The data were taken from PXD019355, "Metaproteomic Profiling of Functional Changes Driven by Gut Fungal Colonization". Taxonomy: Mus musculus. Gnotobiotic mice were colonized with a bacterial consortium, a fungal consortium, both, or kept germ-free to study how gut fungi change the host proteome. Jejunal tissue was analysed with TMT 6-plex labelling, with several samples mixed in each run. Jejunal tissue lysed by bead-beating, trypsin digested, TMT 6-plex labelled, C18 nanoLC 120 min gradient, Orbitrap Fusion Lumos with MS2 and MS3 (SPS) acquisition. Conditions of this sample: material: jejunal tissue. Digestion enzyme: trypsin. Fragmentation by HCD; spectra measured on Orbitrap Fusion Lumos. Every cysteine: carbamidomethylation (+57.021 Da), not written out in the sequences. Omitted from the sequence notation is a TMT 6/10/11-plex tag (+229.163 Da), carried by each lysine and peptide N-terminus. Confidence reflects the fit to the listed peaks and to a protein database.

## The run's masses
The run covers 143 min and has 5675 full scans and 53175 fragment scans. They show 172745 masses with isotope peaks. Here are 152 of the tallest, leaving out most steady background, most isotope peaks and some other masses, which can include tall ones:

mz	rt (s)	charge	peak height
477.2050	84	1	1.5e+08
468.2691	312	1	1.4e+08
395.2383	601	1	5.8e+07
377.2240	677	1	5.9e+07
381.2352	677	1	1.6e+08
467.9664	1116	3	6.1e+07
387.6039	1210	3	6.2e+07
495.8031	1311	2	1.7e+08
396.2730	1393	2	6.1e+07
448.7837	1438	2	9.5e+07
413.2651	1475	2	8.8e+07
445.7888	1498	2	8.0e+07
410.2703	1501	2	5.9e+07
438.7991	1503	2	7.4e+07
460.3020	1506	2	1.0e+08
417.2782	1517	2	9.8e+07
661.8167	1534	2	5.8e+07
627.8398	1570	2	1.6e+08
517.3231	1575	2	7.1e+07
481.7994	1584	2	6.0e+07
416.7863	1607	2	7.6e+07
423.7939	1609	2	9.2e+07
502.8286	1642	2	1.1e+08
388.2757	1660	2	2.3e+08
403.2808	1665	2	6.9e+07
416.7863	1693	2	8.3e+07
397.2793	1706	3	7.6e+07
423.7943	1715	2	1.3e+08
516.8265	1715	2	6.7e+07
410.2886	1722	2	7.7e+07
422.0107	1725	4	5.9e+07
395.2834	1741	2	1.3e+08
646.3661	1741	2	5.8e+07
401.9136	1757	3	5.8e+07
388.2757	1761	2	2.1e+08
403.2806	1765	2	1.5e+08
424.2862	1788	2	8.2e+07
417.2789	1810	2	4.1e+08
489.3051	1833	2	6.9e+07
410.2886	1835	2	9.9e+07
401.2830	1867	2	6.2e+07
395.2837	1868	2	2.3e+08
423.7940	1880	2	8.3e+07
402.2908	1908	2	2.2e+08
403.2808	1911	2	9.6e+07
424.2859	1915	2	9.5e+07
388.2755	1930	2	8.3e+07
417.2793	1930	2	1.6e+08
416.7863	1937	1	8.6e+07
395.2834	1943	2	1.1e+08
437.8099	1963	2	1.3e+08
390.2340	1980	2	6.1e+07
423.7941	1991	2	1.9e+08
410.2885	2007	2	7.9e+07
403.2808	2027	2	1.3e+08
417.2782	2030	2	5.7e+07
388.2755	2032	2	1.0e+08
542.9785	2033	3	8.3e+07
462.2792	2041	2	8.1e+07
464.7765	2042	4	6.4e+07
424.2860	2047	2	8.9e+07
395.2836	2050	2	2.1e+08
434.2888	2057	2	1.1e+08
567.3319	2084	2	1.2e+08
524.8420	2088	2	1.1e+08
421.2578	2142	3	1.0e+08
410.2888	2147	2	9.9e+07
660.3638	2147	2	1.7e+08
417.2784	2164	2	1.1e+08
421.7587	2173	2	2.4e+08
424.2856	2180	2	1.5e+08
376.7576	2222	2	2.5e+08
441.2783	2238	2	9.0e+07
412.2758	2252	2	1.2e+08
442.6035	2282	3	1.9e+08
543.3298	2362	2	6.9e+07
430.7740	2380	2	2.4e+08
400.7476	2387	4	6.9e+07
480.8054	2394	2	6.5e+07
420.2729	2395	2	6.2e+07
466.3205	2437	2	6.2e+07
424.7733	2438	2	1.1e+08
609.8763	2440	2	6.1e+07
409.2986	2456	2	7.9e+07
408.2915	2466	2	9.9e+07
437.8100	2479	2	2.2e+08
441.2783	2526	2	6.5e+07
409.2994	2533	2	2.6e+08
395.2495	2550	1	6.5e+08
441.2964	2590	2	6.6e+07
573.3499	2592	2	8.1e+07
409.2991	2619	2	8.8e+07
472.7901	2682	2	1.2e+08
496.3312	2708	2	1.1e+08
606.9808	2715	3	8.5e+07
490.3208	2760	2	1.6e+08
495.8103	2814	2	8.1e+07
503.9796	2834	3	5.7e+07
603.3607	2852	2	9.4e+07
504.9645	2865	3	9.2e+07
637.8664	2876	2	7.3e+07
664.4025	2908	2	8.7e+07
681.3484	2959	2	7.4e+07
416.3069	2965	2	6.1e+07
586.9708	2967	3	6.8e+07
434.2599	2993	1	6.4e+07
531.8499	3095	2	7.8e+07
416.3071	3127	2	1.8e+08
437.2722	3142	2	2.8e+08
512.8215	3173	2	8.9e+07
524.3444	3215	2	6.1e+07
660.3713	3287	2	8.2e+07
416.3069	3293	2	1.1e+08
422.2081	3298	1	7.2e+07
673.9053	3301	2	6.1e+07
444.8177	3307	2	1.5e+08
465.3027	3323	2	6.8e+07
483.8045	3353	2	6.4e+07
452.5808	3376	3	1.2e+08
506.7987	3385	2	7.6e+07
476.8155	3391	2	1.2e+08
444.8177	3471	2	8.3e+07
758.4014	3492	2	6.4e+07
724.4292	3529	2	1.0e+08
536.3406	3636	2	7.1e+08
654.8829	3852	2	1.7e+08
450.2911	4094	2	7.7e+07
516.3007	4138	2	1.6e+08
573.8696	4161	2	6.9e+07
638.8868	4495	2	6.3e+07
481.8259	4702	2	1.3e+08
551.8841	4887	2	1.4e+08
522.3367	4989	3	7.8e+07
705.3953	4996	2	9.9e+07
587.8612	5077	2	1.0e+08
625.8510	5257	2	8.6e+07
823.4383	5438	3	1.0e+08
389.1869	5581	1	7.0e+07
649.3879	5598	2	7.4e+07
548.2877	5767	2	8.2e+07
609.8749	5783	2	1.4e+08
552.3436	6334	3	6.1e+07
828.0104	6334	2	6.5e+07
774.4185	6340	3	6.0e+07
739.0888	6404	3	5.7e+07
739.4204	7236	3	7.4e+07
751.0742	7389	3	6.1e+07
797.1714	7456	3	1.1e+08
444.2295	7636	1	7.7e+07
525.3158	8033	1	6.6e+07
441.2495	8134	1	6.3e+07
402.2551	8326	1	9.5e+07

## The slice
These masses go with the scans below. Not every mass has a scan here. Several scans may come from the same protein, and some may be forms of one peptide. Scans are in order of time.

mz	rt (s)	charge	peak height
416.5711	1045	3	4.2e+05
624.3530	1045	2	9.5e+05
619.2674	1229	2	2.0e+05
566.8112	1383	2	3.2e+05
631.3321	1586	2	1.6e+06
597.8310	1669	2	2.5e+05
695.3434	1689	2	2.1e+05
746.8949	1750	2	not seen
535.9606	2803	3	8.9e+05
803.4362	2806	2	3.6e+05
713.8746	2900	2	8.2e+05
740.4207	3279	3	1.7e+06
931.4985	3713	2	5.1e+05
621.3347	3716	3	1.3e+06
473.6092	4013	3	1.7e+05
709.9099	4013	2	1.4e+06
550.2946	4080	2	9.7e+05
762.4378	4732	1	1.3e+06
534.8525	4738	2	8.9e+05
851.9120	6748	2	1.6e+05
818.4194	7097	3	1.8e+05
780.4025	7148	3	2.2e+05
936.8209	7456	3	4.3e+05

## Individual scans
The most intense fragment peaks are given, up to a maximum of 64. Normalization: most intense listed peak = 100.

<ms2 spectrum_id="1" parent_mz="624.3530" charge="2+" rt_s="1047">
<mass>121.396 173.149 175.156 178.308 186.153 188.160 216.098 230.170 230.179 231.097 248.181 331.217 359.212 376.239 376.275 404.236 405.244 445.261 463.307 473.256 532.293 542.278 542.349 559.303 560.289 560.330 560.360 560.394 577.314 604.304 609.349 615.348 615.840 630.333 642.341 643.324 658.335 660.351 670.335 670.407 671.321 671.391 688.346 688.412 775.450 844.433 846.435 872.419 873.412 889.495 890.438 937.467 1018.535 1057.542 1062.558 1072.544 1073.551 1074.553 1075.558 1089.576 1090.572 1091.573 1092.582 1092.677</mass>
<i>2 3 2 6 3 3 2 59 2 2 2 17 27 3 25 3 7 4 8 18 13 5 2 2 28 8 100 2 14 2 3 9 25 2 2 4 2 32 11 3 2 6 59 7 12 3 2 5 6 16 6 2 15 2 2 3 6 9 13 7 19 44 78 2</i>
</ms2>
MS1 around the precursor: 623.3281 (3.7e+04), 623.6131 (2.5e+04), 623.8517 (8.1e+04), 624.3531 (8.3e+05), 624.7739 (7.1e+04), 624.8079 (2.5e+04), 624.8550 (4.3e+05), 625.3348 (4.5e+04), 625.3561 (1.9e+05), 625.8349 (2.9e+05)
Peak annotations:
376.275  y1 +K
463.307  y2 +S
560.360  y3 +P
688.412  y4 +Q
775.450  y5 +S
889.495  y6 +N
359.212  b1 +E
473.256  b2 +N
560.289  b3 +S
688.346  b4 +Q
542.349  y3-H2O
670.407  y4-H2O
671.391  y4-NH3
542.278  b3-H2O
670.335  b4-H2O
671.321  b4-NH3
331.217  a1
445.261  a2
532.293  a3
660.351  a4
615.348  parent-H2O²⁺
615.840  parent-NH3²⁺
216.098  int SQ
230.170  intact tag
Interpretation: ENSQPSK (prob. 99%)
Protein: Small integral membrane protein 24 (Smim24, Q0VG18)

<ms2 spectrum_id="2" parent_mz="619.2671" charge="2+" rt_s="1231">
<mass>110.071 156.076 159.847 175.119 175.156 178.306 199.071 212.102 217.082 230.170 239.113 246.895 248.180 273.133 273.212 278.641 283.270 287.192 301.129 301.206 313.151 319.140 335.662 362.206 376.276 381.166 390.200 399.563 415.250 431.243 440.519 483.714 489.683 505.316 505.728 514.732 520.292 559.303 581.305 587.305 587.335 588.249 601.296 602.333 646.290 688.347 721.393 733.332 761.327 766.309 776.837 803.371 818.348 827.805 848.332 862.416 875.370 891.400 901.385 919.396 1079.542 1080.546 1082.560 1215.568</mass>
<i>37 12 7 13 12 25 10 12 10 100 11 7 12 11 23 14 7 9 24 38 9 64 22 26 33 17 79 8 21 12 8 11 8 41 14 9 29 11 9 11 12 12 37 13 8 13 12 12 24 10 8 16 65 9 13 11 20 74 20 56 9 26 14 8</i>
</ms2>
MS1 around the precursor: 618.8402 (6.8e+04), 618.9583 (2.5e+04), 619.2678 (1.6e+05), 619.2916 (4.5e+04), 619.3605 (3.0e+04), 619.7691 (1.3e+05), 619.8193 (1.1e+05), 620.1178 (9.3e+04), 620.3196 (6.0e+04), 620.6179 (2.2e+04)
Peak annotations:
319.140  y2 +HY
848.332  y7
390.200  b1 +C
601.296  b3 +PN
761.327  b4 +C
818.348  b5 +G
919.396  b6 +T
301.129  y2-H2O
901.385  b6-H2O
362.206  a1
733.332  a4
891.400  a6
110.071  imm. H
230.170  intact tag
Interpretation: CPNCGTHY (prob. 95%)
Protein: Cytochrome c oxidase subunit 5B, mitochondrial (Cox5b, P19536)

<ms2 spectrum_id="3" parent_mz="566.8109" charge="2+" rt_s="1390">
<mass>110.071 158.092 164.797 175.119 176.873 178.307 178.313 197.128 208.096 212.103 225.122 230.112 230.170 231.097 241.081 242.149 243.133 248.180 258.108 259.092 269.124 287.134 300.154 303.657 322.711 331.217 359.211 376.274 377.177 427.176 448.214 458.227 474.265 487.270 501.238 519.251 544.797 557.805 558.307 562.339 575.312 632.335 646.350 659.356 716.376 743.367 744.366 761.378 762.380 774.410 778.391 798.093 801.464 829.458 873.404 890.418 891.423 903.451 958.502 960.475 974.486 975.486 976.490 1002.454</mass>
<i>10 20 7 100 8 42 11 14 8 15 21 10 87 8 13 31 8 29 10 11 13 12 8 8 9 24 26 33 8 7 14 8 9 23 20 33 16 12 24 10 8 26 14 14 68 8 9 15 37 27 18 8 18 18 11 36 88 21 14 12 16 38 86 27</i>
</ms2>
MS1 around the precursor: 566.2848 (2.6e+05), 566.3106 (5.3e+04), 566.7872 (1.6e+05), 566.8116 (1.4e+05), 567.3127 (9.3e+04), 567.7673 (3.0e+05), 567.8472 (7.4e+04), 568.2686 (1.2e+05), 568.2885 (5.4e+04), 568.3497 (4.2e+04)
Peak annotations:
175.119  y1 +R
474.265  y4 +GLE
575.312  y5 +T
646.350  y6 +A
774.410  y7 +Q
359.211  b1 +E
487.270  b2 +Q
558.307  b3 +A
659.356  b4 +T
716.376  b5 +G
829.458  b6 +L
958.502  b7 +E
158.092  y1-NH3
287.134  y2-NH3
331.217  a1
801.464  a6
557.805  parent-H2O²⁺
212.103  int ATG-H2O
230.112  int ATG
300.154  int GLE
230.170  intact tag
Interpretation: EQATGLER (prob. 99%)
Protein: Cytochrome c oxidase subunit 5B, mitochondrial (Cox5b, P19536)

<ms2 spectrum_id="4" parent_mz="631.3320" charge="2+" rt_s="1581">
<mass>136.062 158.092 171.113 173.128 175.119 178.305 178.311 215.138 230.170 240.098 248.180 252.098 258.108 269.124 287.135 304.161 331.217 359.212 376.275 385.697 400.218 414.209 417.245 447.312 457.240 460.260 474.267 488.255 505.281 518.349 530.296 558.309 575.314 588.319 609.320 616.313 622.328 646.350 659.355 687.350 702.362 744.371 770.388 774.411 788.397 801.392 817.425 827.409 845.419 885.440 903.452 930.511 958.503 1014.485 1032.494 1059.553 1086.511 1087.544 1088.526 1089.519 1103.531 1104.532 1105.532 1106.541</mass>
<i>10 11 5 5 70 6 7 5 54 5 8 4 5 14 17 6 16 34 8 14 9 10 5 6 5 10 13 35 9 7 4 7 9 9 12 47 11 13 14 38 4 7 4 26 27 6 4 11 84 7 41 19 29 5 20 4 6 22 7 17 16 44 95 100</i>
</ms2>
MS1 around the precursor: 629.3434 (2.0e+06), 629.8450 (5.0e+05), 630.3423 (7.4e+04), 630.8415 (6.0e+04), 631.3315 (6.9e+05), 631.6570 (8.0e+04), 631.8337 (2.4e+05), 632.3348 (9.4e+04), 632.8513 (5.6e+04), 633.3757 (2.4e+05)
Against scan 3, this peptide measures about 129.04 Da heavier. The peaks in common include that scan's b1, y1, y4, y5, y6 and y7. Shifted by that mass: scan 3's b2 to 616.313 (b3 here), b3 to 687.350 (b4 here), b4 to 788.397 (b5 here), b5 to 845.419 (b6 here), b6 to 958.503 (b7 here).
Peak annotations:
175.119  y1 +R
304.161  y2 +E
417.245  y3 +L
474.267  y4 +G
575.314  y5 +T
646.350  y6 +A
774.411  y7 +Q
903.452  y8 +E
359.212  b1 +E
488.255  b2 +E
616.313  b3 +Q
687.350  b4 +A
788.397  b5 +T
845.419  b6 +G
958.503  b7 +L
1087.544  b8 +E
158.092  y1-NH3
287.135  y2-NH3
400.218  y3-NH3
457.240  y4-NH3
885.440  y8-H2O
770.388  b5-H2O
827.409  b6-H2O
331.217  a1
460.260  a2
588.319  a3
659.355  a4
817.425  a6
930.511  a7
1059.553  a8
622.328  parent-H2O²⁺
171.113  int GL
240.098  int EQ-H2O
258.108  int EQ
230.170  intact tag
Interpretation: EEQATGLER (prob. 99%)
Protein: Cytochrome c oxidase subunit 5B, mitochondrial (Cox5b, P19536)

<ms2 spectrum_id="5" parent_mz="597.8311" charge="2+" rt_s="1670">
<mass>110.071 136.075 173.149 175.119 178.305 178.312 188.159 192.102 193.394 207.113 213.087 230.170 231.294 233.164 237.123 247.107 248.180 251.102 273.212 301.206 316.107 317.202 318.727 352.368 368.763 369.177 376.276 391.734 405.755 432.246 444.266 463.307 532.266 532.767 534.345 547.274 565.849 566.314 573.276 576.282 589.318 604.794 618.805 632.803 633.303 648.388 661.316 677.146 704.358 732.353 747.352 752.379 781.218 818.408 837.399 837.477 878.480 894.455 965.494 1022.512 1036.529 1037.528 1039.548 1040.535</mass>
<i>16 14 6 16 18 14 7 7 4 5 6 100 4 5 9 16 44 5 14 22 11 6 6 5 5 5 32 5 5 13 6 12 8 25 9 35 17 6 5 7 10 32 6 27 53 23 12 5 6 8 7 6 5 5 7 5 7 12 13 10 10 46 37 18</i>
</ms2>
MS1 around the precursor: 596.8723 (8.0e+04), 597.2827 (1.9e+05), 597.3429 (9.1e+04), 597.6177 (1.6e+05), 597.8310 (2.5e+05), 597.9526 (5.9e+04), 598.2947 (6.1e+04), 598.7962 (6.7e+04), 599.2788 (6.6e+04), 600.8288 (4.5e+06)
Peak annotations:
376.276  y1 +K
463.307  y2 +S
534.345  y3 +A
648.388  y4 +N
894.455  y6 +MD
301.206  b1 +A
432.246  b2 +M
547.274  b3 +D
661.316  b4 +N
732.353  b5 +A
273.212  a1
704.358  a5
589.318  parent-NH3²⁺
230.170  intact tag
Interpretation: AMDNASK (prob. 99%)
Protein: ATP synthase F(1) complex subunit gamma, mitochondrial (Atp5f1c, Q91VR2)

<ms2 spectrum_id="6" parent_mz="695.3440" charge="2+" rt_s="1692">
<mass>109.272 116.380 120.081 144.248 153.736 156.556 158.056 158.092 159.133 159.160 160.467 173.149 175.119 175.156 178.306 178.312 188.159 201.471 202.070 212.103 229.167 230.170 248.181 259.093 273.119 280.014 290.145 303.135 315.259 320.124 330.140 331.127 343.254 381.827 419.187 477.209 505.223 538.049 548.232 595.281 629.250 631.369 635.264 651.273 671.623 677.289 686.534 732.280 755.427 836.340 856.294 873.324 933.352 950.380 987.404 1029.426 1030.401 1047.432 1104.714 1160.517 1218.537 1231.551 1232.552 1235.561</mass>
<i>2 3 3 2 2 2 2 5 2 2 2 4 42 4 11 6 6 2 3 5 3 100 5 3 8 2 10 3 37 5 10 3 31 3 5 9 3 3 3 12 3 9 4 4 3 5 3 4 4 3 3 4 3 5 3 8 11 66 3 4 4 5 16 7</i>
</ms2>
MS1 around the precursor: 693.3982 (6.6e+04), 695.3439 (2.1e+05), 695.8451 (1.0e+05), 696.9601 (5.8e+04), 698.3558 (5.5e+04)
Peak annotations:
175.119  y1 +R
290.145  y2 +D
419.187  y3 +E
548.232  y4 +E
635.264  y5 +S
836.340  y7 +SN
950.380  y8 +N
1047.432  y9 +P
343.254  b1 +I
755.427  b5
158.092  y1-NH3
273.119  y2-NH3
732.280  y6-NH3
933.352  y8-NH3
1029.426  y9-H2O
1030.401  y9-NH3
315.259  a1
212.103  int PN
259.093  int EE
331.127  int NSE
629.250  int PNSNSE
230.170  intact tag
Interpretation: IPNSNSEEDR (prob. 99%)
Protein: Transmembrane 4 L6 family member 20 (Tm4sf20, Q9CQY8)

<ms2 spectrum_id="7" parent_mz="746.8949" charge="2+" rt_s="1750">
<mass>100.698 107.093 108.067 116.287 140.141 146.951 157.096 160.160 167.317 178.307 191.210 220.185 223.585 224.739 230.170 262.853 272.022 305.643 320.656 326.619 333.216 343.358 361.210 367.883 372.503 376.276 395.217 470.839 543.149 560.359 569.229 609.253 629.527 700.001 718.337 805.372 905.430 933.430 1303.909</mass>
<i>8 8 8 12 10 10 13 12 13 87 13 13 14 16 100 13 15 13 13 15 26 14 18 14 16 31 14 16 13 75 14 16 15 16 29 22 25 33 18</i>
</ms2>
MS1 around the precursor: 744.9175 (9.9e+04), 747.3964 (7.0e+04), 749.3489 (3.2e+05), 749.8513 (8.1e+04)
Against scan 1, this peptide measures about 245.08 Da heavier. Recurring here: scan 1's y1 and y3. Shifted by that mass: scan 1's b2 to 718.337 (b4 here), b3 to 805.372 (b5 here), b4 to 933.430 (b6 here).
Peak annotations:
376.276  y1 +K
560.359  y3 +PS
361.210  b1 +M
718.337  b4 +NEN
805.372  b5 +S
933.430  b6 +Q
333.216  a1
905.430  a6
230.170  intact tag
Interpretation: MNENSQPSK (prob. 98%)
Protein: Small integral membrane protein 24 (Smim24, Q0VG18)

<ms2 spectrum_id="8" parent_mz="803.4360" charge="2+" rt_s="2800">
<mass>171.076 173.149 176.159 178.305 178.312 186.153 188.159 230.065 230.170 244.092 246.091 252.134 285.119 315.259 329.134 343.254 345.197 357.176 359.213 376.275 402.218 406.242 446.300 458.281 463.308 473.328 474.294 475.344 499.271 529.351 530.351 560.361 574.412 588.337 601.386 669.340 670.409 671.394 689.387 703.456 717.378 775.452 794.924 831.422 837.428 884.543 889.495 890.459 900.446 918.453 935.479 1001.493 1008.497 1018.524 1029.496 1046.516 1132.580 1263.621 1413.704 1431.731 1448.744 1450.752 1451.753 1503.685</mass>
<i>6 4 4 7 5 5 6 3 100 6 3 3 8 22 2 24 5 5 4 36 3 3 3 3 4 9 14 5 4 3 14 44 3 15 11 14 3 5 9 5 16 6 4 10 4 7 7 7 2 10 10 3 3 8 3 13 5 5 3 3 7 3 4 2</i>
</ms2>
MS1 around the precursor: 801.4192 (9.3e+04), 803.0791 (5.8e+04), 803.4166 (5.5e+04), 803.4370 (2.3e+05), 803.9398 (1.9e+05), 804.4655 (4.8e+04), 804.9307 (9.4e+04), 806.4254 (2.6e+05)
Against scan 7, this peptide measures about 113.08 Da heavier. Shared peaks include that scan's y1 and y3. Shifted by that mass: that scan's b1 to 474.294 (b2 here), b4 to 831.422 (b5 here), b5 to 918.453 (b6 here), b6 to 1046.516 (b7 here).
Peak annotations:
376.275  y1 +K
463.308  y2 +S
560.361  y3 +P
775.452  y5 +SQ
889.495  y6 +N
1132.580  y8 +NE
1263.621  y9 +M
343.254  b1 +I
474.294  b2 +M
588.337  b3 +N
717.378  b4 +E
831.422  b5 +N
918.453  b6 +S
1046.516  b7 +Q
670.409  y4-H2O
671.394  y4-NH3
900.446  b6-H2O
1029.496  b7-NH3
315.259  a1
446.300  a2
689.387  a4
890.459  a6
1018.524  a7
794.924  parent-NH3²⁺
244.092  int NE
246.091  int MN
230.170  intact tag
Interpretation: IMNENSQPSK (prob. 99%)
Protein: Small integral membrane protein 24 (Smim24, Q0VG18)

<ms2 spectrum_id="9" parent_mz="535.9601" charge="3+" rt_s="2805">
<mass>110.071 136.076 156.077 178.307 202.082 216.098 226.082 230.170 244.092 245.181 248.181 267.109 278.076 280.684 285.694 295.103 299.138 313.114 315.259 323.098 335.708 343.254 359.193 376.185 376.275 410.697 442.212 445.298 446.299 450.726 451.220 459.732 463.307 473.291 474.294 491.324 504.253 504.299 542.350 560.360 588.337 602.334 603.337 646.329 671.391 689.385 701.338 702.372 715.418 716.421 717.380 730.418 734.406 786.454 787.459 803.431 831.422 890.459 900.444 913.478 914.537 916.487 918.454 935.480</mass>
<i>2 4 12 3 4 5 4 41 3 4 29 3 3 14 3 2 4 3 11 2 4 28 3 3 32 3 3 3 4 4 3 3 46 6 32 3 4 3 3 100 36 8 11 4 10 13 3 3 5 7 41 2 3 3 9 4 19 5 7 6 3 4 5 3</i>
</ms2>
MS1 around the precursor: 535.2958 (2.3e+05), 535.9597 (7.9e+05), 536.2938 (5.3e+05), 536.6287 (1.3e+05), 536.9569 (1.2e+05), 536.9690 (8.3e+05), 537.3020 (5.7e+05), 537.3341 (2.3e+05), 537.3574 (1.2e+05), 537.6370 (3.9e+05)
Same neutral mass as scan 8, in a different charge state and at about the same time. Recurring here: scan 8's b2, b3, b4, b5, b6, y1, y2 and y3.
Peak annotations:
376.275  y1 +K
463.307  y2 +S
560.360  y3 +P
280.684  y3²⁺
343.254  b1 +I
474.294  b2 +M
588.337  b3 +N
717.380  b4 +E
831.422  b5 +N
918.454  b6 +S
445.298  y2-H2O
542.350  y3-H2O
671.391  y4-NH3
335.708  y4-H2O²⁺
900.444  b6-H2O
315.259  a1
446.299  a2
689.385  a4
890.459  a6
803.431  parent²⁺
202.082  int NS
216.098  int SQ
226.082  int NE-H2O
244.092  int NE
230.170  intact tag
Interpretation: IMNENSQPSK (prob. 99%)
Protein: Small integral membrane protein 24 (Smim24, Q0VG18)

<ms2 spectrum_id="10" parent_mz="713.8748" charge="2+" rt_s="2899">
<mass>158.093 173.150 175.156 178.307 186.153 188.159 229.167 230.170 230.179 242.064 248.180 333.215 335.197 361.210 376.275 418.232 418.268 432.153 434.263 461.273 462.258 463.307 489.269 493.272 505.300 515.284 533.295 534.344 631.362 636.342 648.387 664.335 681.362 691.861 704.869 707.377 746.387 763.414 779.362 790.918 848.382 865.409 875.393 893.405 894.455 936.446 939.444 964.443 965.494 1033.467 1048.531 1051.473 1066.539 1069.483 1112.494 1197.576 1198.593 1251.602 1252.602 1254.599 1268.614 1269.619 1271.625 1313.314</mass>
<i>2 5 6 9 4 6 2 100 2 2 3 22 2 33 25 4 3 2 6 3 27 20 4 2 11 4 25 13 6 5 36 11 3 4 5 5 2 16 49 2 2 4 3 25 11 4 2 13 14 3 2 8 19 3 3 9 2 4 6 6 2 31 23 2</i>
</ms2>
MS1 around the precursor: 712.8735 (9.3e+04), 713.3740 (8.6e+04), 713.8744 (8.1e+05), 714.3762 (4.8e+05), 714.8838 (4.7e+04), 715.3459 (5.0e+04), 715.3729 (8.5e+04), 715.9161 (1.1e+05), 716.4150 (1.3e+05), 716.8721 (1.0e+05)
Against scan 5, this peptide measures about 232.09 Da heavier. Recurring here: scan 5's y1, y2, y3, y4 and y6. Moved by the same mass: scan 5's b1 to 533.295 (b3 here), b2 to 664.335 (b4 here), b3 to 779.362 (b5 here), b4 to 893.405 (b6 here), b5 to 964.443 (b7 here).
Peak annotations:
376.275  y1 +K
463.307  y2 +S
534.344  y3 +A
648.387  y4 +N
763.414  y5 +D
894.455  y6 +M
965.494  y7 +A
1066.539  y8 +T
361.210  b1 +M
462.258  b2 +T
533.295  b3 +A
664.335  b4 +M
779.362  b5 +D
893.405  b6 +N
964.443  b7 +A
1051.473  b8 +S
631.362  y4-NH3
746.387  y5-NH3
1048.531  y8-H2O
515.284  b3-H2O
875.393  b6-H2O
1033.467  b8-H2O
333.215  a1
434.263  a2
505.300  a3
636.342  a4
865.409  a6
936.446  a7
704.869  parent-H2O²⁺
432.153  int AMDN
230.170  intact tag
Interpretation: MTAMDNASK (prob. 99%)
Protein: ATP synthase F(1) complex subunit gamma, mitochondrial (Atp5f1c, Q91VR2)

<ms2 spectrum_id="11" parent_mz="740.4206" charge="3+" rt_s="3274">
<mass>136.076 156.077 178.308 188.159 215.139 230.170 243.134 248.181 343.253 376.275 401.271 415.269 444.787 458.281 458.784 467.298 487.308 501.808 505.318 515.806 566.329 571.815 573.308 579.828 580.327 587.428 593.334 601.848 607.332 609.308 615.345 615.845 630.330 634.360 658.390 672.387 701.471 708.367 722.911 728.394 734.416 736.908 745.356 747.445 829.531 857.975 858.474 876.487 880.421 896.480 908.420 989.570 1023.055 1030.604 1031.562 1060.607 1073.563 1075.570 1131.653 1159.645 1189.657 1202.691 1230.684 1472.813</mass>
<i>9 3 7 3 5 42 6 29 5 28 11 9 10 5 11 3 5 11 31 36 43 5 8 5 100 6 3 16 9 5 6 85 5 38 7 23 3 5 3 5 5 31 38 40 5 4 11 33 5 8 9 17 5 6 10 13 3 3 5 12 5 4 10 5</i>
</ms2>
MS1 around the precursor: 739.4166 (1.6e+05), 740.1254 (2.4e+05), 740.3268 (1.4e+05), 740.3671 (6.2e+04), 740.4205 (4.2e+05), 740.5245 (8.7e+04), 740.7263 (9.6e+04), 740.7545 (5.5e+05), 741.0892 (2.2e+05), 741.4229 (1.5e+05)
Peak annotations:
376.275  y1 +K
505.318  y2 +E
634.360  y3 +E
747.445  y4 +L
876.487  y5 +E
989.570  y6 +L
1060.607  y7 +A
1189.657  y8 +E
587.428  b1 +K
701.471  b3 +GG
829.531  b4 +Q
415.269  b4²⁺
458.784  b5²⁺ +S
1030.604  b6 +N
515.806  b6²⁺
1159.645  b7 +E
580.327  b7²⁺
1230.684  b8 +A
615.845  b8²⁺
672.387  b9²⁺ +L
1472.813  b10 +E
736.908  b10²⁺
857.975  b12²⁺ +LE
487.308  y2-H2O
858.474  y5-H2O
571.815  b7-NH3²⁺
607.332  b8-NH3²⁺
728.394  b10-NH3²⁺
1131.653  a7
1202.691  a8
734.416  parent-H2O³⁺
215.139  int LE-CO
243.134  int LE
230.170  intact tag
Interpretation: KGGQSNEALELEEK (prob. 99%)
Protein: Small integral membrane protein 24 (Smim24, Q0VG18)

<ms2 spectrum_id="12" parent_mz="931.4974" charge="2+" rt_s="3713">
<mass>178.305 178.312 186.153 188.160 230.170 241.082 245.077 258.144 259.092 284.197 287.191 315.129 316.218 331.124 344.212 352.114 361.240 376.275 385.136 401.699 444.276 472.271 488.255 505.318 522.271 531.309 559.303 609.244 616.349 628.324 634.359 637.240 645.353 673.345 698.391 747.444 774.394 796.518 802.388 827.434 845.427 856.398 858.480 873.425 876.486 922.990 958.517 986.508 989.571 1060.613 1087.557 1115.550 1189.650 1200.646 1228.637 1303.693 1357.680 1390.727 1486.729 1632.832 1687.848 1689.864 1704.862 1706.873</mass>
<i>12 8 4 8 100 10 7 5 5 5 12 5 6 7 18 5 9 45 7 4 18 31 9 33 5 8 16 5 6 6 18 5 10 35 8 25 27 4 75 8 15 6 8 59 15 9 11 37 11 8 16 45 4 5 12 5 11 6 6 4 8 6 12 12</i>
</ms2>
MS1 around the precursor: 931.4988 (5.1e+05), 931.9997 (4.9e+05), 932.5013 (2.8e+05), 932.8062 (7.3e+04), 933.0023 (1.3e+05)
Compared with scan 11, this peptide measures about 357.26 Da lighter. The peaks in common include scan 11's y1, y2, y3, y4, y5, y6, y7 and y8. Moved by the same mass: that scan's b3 to 344.212 (b2 here), b4 to 472.271 (b3 here), b6 to 673.345 (b5 here), b7 to 802.388 (b6 here), b8 to 873.425 (b7 here).
Peak annotations:
376.275  y1 +K
505.318  y2 +E
634.359  y3 +E
747.444  y4 +L
876.486  y5 +E
989.571  y6 +L
1060.613  y7 +A
1189.650  y8 +E
1303.693  y9 +N
1390.727  y10 +S
287.191  b1 +G
344.212  b2 +G
472.271  b3 +Q
559.303  b4 +S
673.345  b5 +N
802.388  b6 +E
873.425  b7 +A
986.508  b8 +L
1115.550  b9 +E
1228.637  b10 +L
1357.680  b11 +E
1486.729  b12 +E
616.349  y3-H2O
858.480  y5-H2O
856.398  b7-NH3
316.218  a2
444.276  a3
531.309  a4
645.353  a5
774.394  a6
845.427  a7
958.517  a8
1087.557  a9
1200.646  a10
922.990  parent-NH3²⁺
241.082  int EE-H2O
259.092  int EE
315.129  int NEA
331.124  int SNE
230.170  intact tag
Interpretation: GGQSNEALELEEK (prob. 99%)
Protein: Small integral membrane protein 24 (Smim24, Q0VG18)

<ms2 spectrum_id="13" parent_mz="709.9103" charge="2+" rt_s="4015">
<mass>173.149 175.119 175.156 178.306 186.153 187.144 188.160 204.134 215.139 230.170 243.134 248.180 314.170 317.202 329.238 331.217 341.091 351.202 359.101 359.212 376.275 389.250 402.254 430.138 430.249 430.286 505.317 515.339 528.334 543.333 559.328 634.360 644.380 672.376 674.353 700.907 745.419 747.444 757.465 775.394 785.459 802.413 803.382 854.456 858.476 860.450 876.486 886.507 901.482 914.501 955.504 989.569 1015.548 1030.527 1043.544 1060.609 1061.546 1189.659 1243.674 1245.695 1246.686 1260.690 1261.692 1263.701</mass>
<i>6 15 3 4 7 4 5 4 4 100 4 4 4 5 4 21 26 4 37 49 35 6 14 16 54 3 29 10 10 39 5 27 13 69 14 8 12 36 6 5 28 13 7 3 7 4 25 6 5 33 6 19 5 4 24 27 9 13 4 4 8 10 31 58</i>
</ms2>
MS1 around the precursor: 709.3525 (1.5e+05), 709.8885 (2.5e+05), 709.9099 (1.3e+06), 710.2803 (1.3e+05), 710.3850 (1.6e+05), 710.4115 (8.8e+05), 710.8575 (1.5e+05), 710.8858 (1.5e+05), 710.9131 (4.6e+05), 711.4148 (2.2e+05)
Relative to scan 12, the neutral mass is about 443.17 Da lighter. The peaks in common include scan 12's y1, y2, y3, y4, y5, y6 and y7. Shifted by that mass: that scan's b6 to 359.212 (b1 here), b7 to 430.249 (b2 here), b8 to 543.333 (b3 here), b9 to 672.376 (b4 here), b10 to 785.459 (b5 here).
Peak annotations:
376.275  y1 +K
505.317  y2 +E
634.360  y3 +E
747.444  y4 +L
876.486  y5 +E
989.569  y6 +L
1060.609  y7 +A
359.212  b1 +E
430.249  b2 +A
543.333  b3 +L
672.376  b4 +E
785.459  b5 +L
914.501  b6 +E
1043.544  b7 +E
858.476  y5-H2O
331.217  a1
402.254  a2
515.339  a3
644.380  a4
757.465  a5
886.507  a6
1015.548  a7
700.907  parent-H2O²⁺
215.139  int LE-CO
243.134  int LE
314.170  int ALE
230.170  intact tag
Interpretation: EALELEEK (prob. 99%)
Protein: Small integral membrane protein 24 (Smim24, Q0VG18)

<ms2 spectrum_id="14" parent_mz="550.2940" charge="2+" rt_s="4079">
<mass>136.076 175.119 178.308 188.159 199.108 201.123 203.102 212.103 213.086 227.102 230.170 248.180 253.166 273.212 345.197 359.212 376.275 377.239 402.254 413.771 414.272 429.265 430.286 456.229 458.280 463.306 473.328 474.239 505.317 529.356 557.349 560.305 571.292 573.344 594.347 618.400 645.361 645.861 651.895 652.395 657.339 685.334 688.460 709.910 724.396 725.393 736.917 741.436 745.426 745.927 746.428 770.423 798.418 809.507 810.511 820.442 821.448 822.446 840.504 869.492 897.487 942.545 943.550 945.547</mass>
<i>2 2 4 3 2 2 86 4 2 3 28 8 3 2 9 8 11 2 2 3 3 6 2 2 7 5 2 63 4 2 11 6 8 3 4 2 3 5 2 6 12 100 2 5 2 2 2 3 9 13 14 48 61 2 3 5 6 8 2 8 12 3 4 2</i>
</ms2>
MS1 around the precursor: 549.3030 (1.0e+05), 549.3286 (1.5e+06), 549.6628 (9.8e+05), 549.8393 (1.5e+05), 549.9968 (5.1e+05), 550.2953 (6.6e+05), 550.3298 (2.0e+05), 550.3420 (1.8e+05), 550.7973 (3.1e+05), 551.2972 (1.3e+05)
Peak annotations:
203.102  y2 +PS
359.212  b1 +E
474.239  b2 +D
571.292  b3 +P
685.334  b4 +N
798.418  b5 +L
897.487  b6 +V
456.229  b2-H2O
657.339  a4
770.423  a5
869.492  a6
212.103  int PN
213.086  int DP
230.170  intact tag
Interpretation: EDPNLVPS (prob. 95%)
Protein: Cytochrome c oxidase subunit 5B, mitochondrial (Cox5b, P19536)

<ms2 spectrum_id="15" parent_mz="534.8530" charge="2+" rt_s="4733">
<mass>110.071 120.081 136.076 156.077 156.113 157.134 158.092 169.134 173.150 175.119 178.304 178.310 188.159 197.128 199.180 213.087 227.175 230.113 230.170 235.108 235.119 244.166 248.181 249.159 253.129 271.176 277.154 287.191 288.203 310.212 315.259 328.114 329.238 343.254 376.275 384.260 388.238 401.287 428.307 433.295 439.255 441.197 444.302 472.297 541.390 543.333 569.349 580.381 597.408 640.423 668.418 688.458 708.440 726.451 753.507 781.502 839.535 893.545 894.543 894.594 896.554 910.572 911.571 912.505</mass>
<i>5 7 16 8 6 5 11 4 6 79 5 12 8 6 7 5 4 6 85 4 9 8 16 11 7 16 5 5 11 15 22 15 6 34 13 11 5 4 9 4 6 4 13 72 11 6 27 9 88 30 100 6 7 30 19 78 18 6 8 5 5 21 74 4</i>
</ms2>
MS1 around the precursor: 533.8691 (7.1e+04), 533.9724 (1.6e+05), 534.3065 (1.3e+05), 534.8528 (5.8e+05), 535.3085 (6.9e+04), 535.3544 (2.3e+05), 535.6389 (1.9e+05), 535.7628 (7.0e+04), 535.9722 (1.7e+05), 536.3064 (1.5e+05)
Peak annotations:
175.119  y1 +R
288.203  y2 +I
401.287  y3 +L
597.408  y5 +PV
726.451  y6 +E
343.254  b1 +I
472.297  b2 +E
569.349  b3 +P
668.418  b4 +V
781.502  b5 +L
894.594  b6 +I
158.092  y1-NH3
271.176  y2-NH3
384.260  y3-NH3
580.381  y5-NH3
708.440  y6-H2O
315.259  a1
444.302  a2
640.423  a4
753.507  a5
169.134  int PV-CO
197.128  int PV
199.180  int LI-CO
227.175  int LI
310.212  int PVL
439.255  int EPVL
230.170  intact tag
Interpretation: IEPVLIR (prob. 90%) / LEPVLLR (prob. 10%)
Protein: Serine protease inhibitor Kazal-type 1 (Spink1, P09036) (or a close relative)

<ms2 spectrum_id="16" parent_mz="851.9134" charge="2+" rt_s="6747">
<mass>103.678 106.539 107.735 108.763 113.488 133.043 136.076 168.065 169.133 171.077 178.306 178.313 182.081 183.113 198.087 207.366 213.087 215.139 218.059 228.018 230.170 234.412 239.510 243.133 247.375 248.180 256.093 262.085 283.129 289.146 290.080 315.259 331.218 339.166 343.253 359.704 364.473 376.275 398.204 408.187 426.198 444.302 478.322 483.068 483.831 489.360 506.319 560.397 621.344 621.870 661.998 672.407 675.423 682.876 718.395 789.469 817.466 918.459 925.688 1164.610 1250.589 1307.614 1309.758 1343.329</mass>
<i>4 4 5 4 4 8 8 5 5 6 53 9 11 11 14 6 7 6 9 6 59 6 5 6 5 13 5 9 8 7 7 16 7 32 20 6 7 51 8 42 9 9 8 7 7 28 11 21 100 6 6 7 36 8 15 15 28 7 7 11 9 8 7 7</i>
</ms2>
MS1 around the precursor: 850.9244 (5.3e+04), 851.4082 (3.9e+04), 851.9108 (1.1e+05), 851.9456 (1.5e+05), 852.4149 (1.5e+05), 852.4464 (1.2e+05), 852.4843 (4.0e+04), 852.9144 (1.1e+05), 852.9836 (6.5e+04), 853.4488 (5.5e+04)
Peak annotations:
182.081  y1 +Y
283.129  y2 +T
343.253  b1 +I
506.319  b2 +Y
621.344  b3 +D
718.395  b4 +P
817.466  b5 +V
1250.589  b9
1307.614  b10 +G
315.259  a1
478.322  a2
789.469  a5
133.043  imm. C(cam)
136.076  imm. Y
230.170  intact tag
Interpretation: IYDPVCGTDGITY (prob. 99%)
Protein: Serine protease inhibitor Kazal-type 1 (Spink1, P09036)

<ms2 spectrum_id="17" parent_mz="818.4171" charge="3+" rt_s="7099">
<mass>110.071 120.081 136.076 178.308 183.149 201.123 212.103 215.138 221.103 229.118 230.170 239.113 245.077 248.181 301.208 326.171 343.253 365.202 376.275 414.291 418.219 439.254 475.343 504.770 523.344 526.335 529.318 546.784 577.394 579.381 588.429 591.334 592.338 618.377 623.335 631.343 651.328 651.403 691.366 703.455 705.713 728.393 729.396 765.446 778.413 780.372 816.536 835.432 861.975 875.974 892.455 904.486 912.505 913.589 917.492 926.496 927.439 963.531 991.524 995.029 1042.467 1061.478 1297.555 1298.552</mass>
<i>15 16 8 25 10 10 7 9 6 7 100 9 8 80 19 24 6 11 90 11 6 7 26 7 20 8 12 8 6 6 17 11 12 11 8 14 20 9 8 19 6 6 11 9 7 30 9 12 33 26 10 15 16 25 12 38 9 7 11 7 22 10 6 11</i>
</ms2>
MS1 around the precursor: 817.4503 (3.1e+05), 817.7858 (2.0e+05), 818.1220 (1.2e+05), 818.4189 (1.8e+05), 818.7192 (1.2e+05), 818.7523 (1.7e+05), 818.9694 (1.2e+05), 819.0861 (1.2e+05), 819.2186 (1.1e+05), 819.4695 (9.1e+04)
Peak annotations:
376.275  y1 +K
523.344  y2 +F
651.403  y3 +Q
765.446  y4 +N
912.505  y5 +F
651.328  b4
780.372  b5 +E
927.439  b6 +F
1042.467  b7 +D
1297.555  b10-H2O
623.335  a4
120.081  imm. F
136.076  imm. Y
230.170  intact tag
Interpretation: NSGYEFDEGSIIFNQFK (prob. 99%)
Protein: ATP synthase F(1) complex subunit gamma, mitochondrial (Atp5f1c, Q91VR2)

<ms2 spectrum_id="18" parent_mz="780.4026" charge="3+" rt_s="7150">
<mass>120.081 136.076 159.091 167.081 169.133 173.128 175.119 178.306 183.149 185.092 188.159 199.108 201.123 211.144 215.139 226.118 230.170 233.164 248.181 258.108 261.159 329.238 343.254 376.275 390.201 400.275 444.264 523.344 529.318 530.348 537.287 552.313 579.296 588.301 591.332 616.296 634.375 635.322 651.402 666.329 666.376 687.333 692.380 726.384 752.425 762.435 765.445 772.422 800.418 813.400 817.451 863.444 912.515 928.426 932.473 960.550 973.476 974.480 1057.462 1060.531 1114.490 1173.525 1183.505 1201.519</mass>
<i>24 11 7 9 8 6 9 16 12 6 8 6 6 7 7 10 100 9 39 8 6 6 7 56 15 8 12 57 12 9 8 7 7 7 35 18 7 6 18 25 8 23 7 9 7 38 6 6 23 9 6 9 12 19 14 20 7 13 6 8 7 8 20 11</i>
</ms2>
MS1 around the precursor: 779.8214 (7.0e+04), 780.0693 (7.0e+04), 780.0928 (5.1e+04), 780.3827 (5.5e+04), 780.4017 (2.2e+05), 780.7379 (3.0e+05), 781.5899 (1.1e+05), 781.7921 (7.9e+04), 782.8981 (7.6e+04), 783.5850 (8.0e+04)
Relative to scan 17, this peptide measures about 114.04 Da lighter. The peaks in common include scan 17's y1, y2, y3, y4 and y5. Shifted by that mass: scan 17's b4 to 537.287 (b3 here), b5 to 666.329 (b4 here), b6 to 813.400 (b5 here), b7 to 928.426 (b6 here).
Peak annotations:
376.275  y1 +K
523.344  y2 +F
651.402  y3 +Q
765.445  y4 +N
912.515  y5 +F
537.287  b3 +SGY
666.329  b4 +E
813.400  b5 +F
928.426  b6 +D
1057.462  b7 +E
1114.490  b8 +G
1201.519  b9 +S
634.375  y3-NH3
974.480  y14-H2O²⁺
1183.505  b9-H2O
1173.525  a9
120.081  imm. F
136.076  imm. Y
230.170  intact tag
Interpretation: SGYEFDEGSIIFNQFK (prob. 99%)
Protein: ATP synthase F(1) complex subunit gamma, mitochondrial (Atp5f1c, Q91VR2)

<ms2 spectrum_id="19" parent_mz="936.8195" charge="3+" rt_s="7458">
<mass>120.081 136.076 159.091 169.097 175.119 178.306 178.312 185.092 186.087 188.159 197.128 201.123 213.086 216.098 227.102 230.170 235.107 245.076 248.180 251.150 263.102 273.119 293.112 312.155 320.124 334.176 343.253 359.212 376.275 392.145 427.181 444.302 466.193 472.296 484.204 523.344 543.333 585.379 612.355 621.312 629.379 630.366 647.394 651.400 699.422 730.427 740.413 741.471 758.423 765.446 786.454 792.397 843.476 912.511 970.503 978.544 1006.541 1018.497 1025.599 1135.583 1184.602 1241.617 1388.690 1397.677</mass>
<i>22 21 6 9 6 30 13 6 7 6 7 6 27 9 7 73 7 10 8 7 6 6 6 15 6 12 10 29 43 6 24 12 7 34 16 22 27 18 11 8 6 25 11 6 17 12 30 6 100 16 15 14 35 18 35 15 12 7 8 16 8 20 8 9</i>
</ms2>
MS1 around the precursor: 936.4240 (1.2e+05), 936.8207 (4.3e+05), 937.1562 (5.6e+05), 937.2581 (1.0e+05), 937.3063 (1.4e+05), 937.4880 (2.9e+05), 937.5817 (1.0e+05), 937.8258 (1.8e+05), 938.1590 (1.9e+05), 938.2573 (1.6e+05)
Against scan 17, this peptide measures about 355.21 Da heavier. Recurring here: that scan's y1, y2, y3, y4 and y5. Moved by the same mass: that scan's b4 to 1006.541 (b7 here), b5 to 1135.583 (b8 here), b7 to 1397.677 (b10 here).
Peak annotations:
376.275  y1 +K
523.344  y2 +F
651.400  y3 +Q
765.446  y4 +N
912.511  y5 +F
1025.599  y6 +I
359.212  b1 +E
472.296  b2 +L
585.379  b3 +L
699.422  b4 +N
786.454  b5 +S
843.476  b6 +G
1006.541  b7 +Y
1135.583  b8 +E
1397.677  b10 +FD
444.302  a2
978.544  a7
392.145  int EFD
120.081  imm. F
136.076  imm. Y
230.170  intact tag
Interpretation: ELLNSGYEFDEGSIIFNQFK (prob. 99%)
Protein: ATP synthase F(1) complex subunit gamma, mitochondrial (Atp5f1c, Q91VR2)

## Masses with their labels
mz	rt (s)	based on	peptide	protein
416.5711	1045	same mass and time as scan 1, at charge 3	ENSQPSK	Smim24
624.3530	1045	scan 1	ENSQPSK	Smim24
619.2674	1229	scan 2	CPNCGTHY	Cox5b
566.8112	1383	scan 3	EQATGLER	Cox5b
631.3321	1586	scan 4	EEQATGLER	Cox5b
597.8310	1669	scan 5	AMDNASK	Atp5f1c
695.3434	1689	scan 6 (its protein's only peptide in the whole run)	IPNSNSEEDR	Tm4sf20 (rests on one peptide)
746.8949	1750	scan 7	MNENSQPSK	Smim24
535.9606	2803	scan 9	IMNENSQPSK	Smim24
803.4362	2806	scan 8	IMNENSQPSK	Smim24
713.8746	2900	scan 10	MTAMDNASK	Atp5f1c
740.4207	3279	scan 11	KGGQSNEALELEEK	Smim24
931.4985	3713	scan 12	GGQSNEALELEEK	Smim24
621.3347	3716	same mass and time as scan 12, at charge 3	GGQSNEALELEEK	Smim24
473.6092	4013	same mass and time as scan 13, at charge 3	EALELEEK	Smim24
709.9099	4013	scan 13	EALELEEK	Smim24
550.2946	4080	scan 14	EDPNLVPS	Cox5b
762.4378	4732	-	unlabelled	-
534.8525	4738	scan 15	IEPVLIR	Spink1 (or a close relative)
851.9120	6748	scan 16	IYDPVCGTDGITY	Spink1
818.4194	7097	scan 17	NSGYEFDEGSIIFNQFK	Atp5f1c
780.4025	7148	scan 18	SGYEFDEGSIIFNQFK	Atp5f1c
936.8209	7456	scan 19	ELLNSGYEFDEGSIIFNQFK	Atp5f1c

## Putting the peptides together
- Scans 1, 7, 8, 9, 11, 12 and 13: 6 peptides of Small integral membrane protein 24 (Smim24, Q0VG18). These scans cover residues 73-82 and 94-107 of its 120 residues.
- Scans 2, 3, 4 and 14: 4 peptides of Cytochrome c oxidase subunit 5B, mitochondrial (Cox5b, P19536). These scans cover residues 40-48, 74-81 and 112-119 of its 128 residues.
- Scans 5, 10, 17, 18 and 19: 5 peptides of ATP synthase F(1) complex subunit gamma, mitochondrial (Atp5f1c, Q91VR2). These scans cover residues 172-191 and 254-262 of its 298 residues.
- Scans 15 and 16: 2 peptides of Serine protease inhibitor Kazal-type 1 (Spink1, P09036). These scans cover residues 43-55 and 69-75 of its 80 residues. 1 of the peptides could also come from a close relative.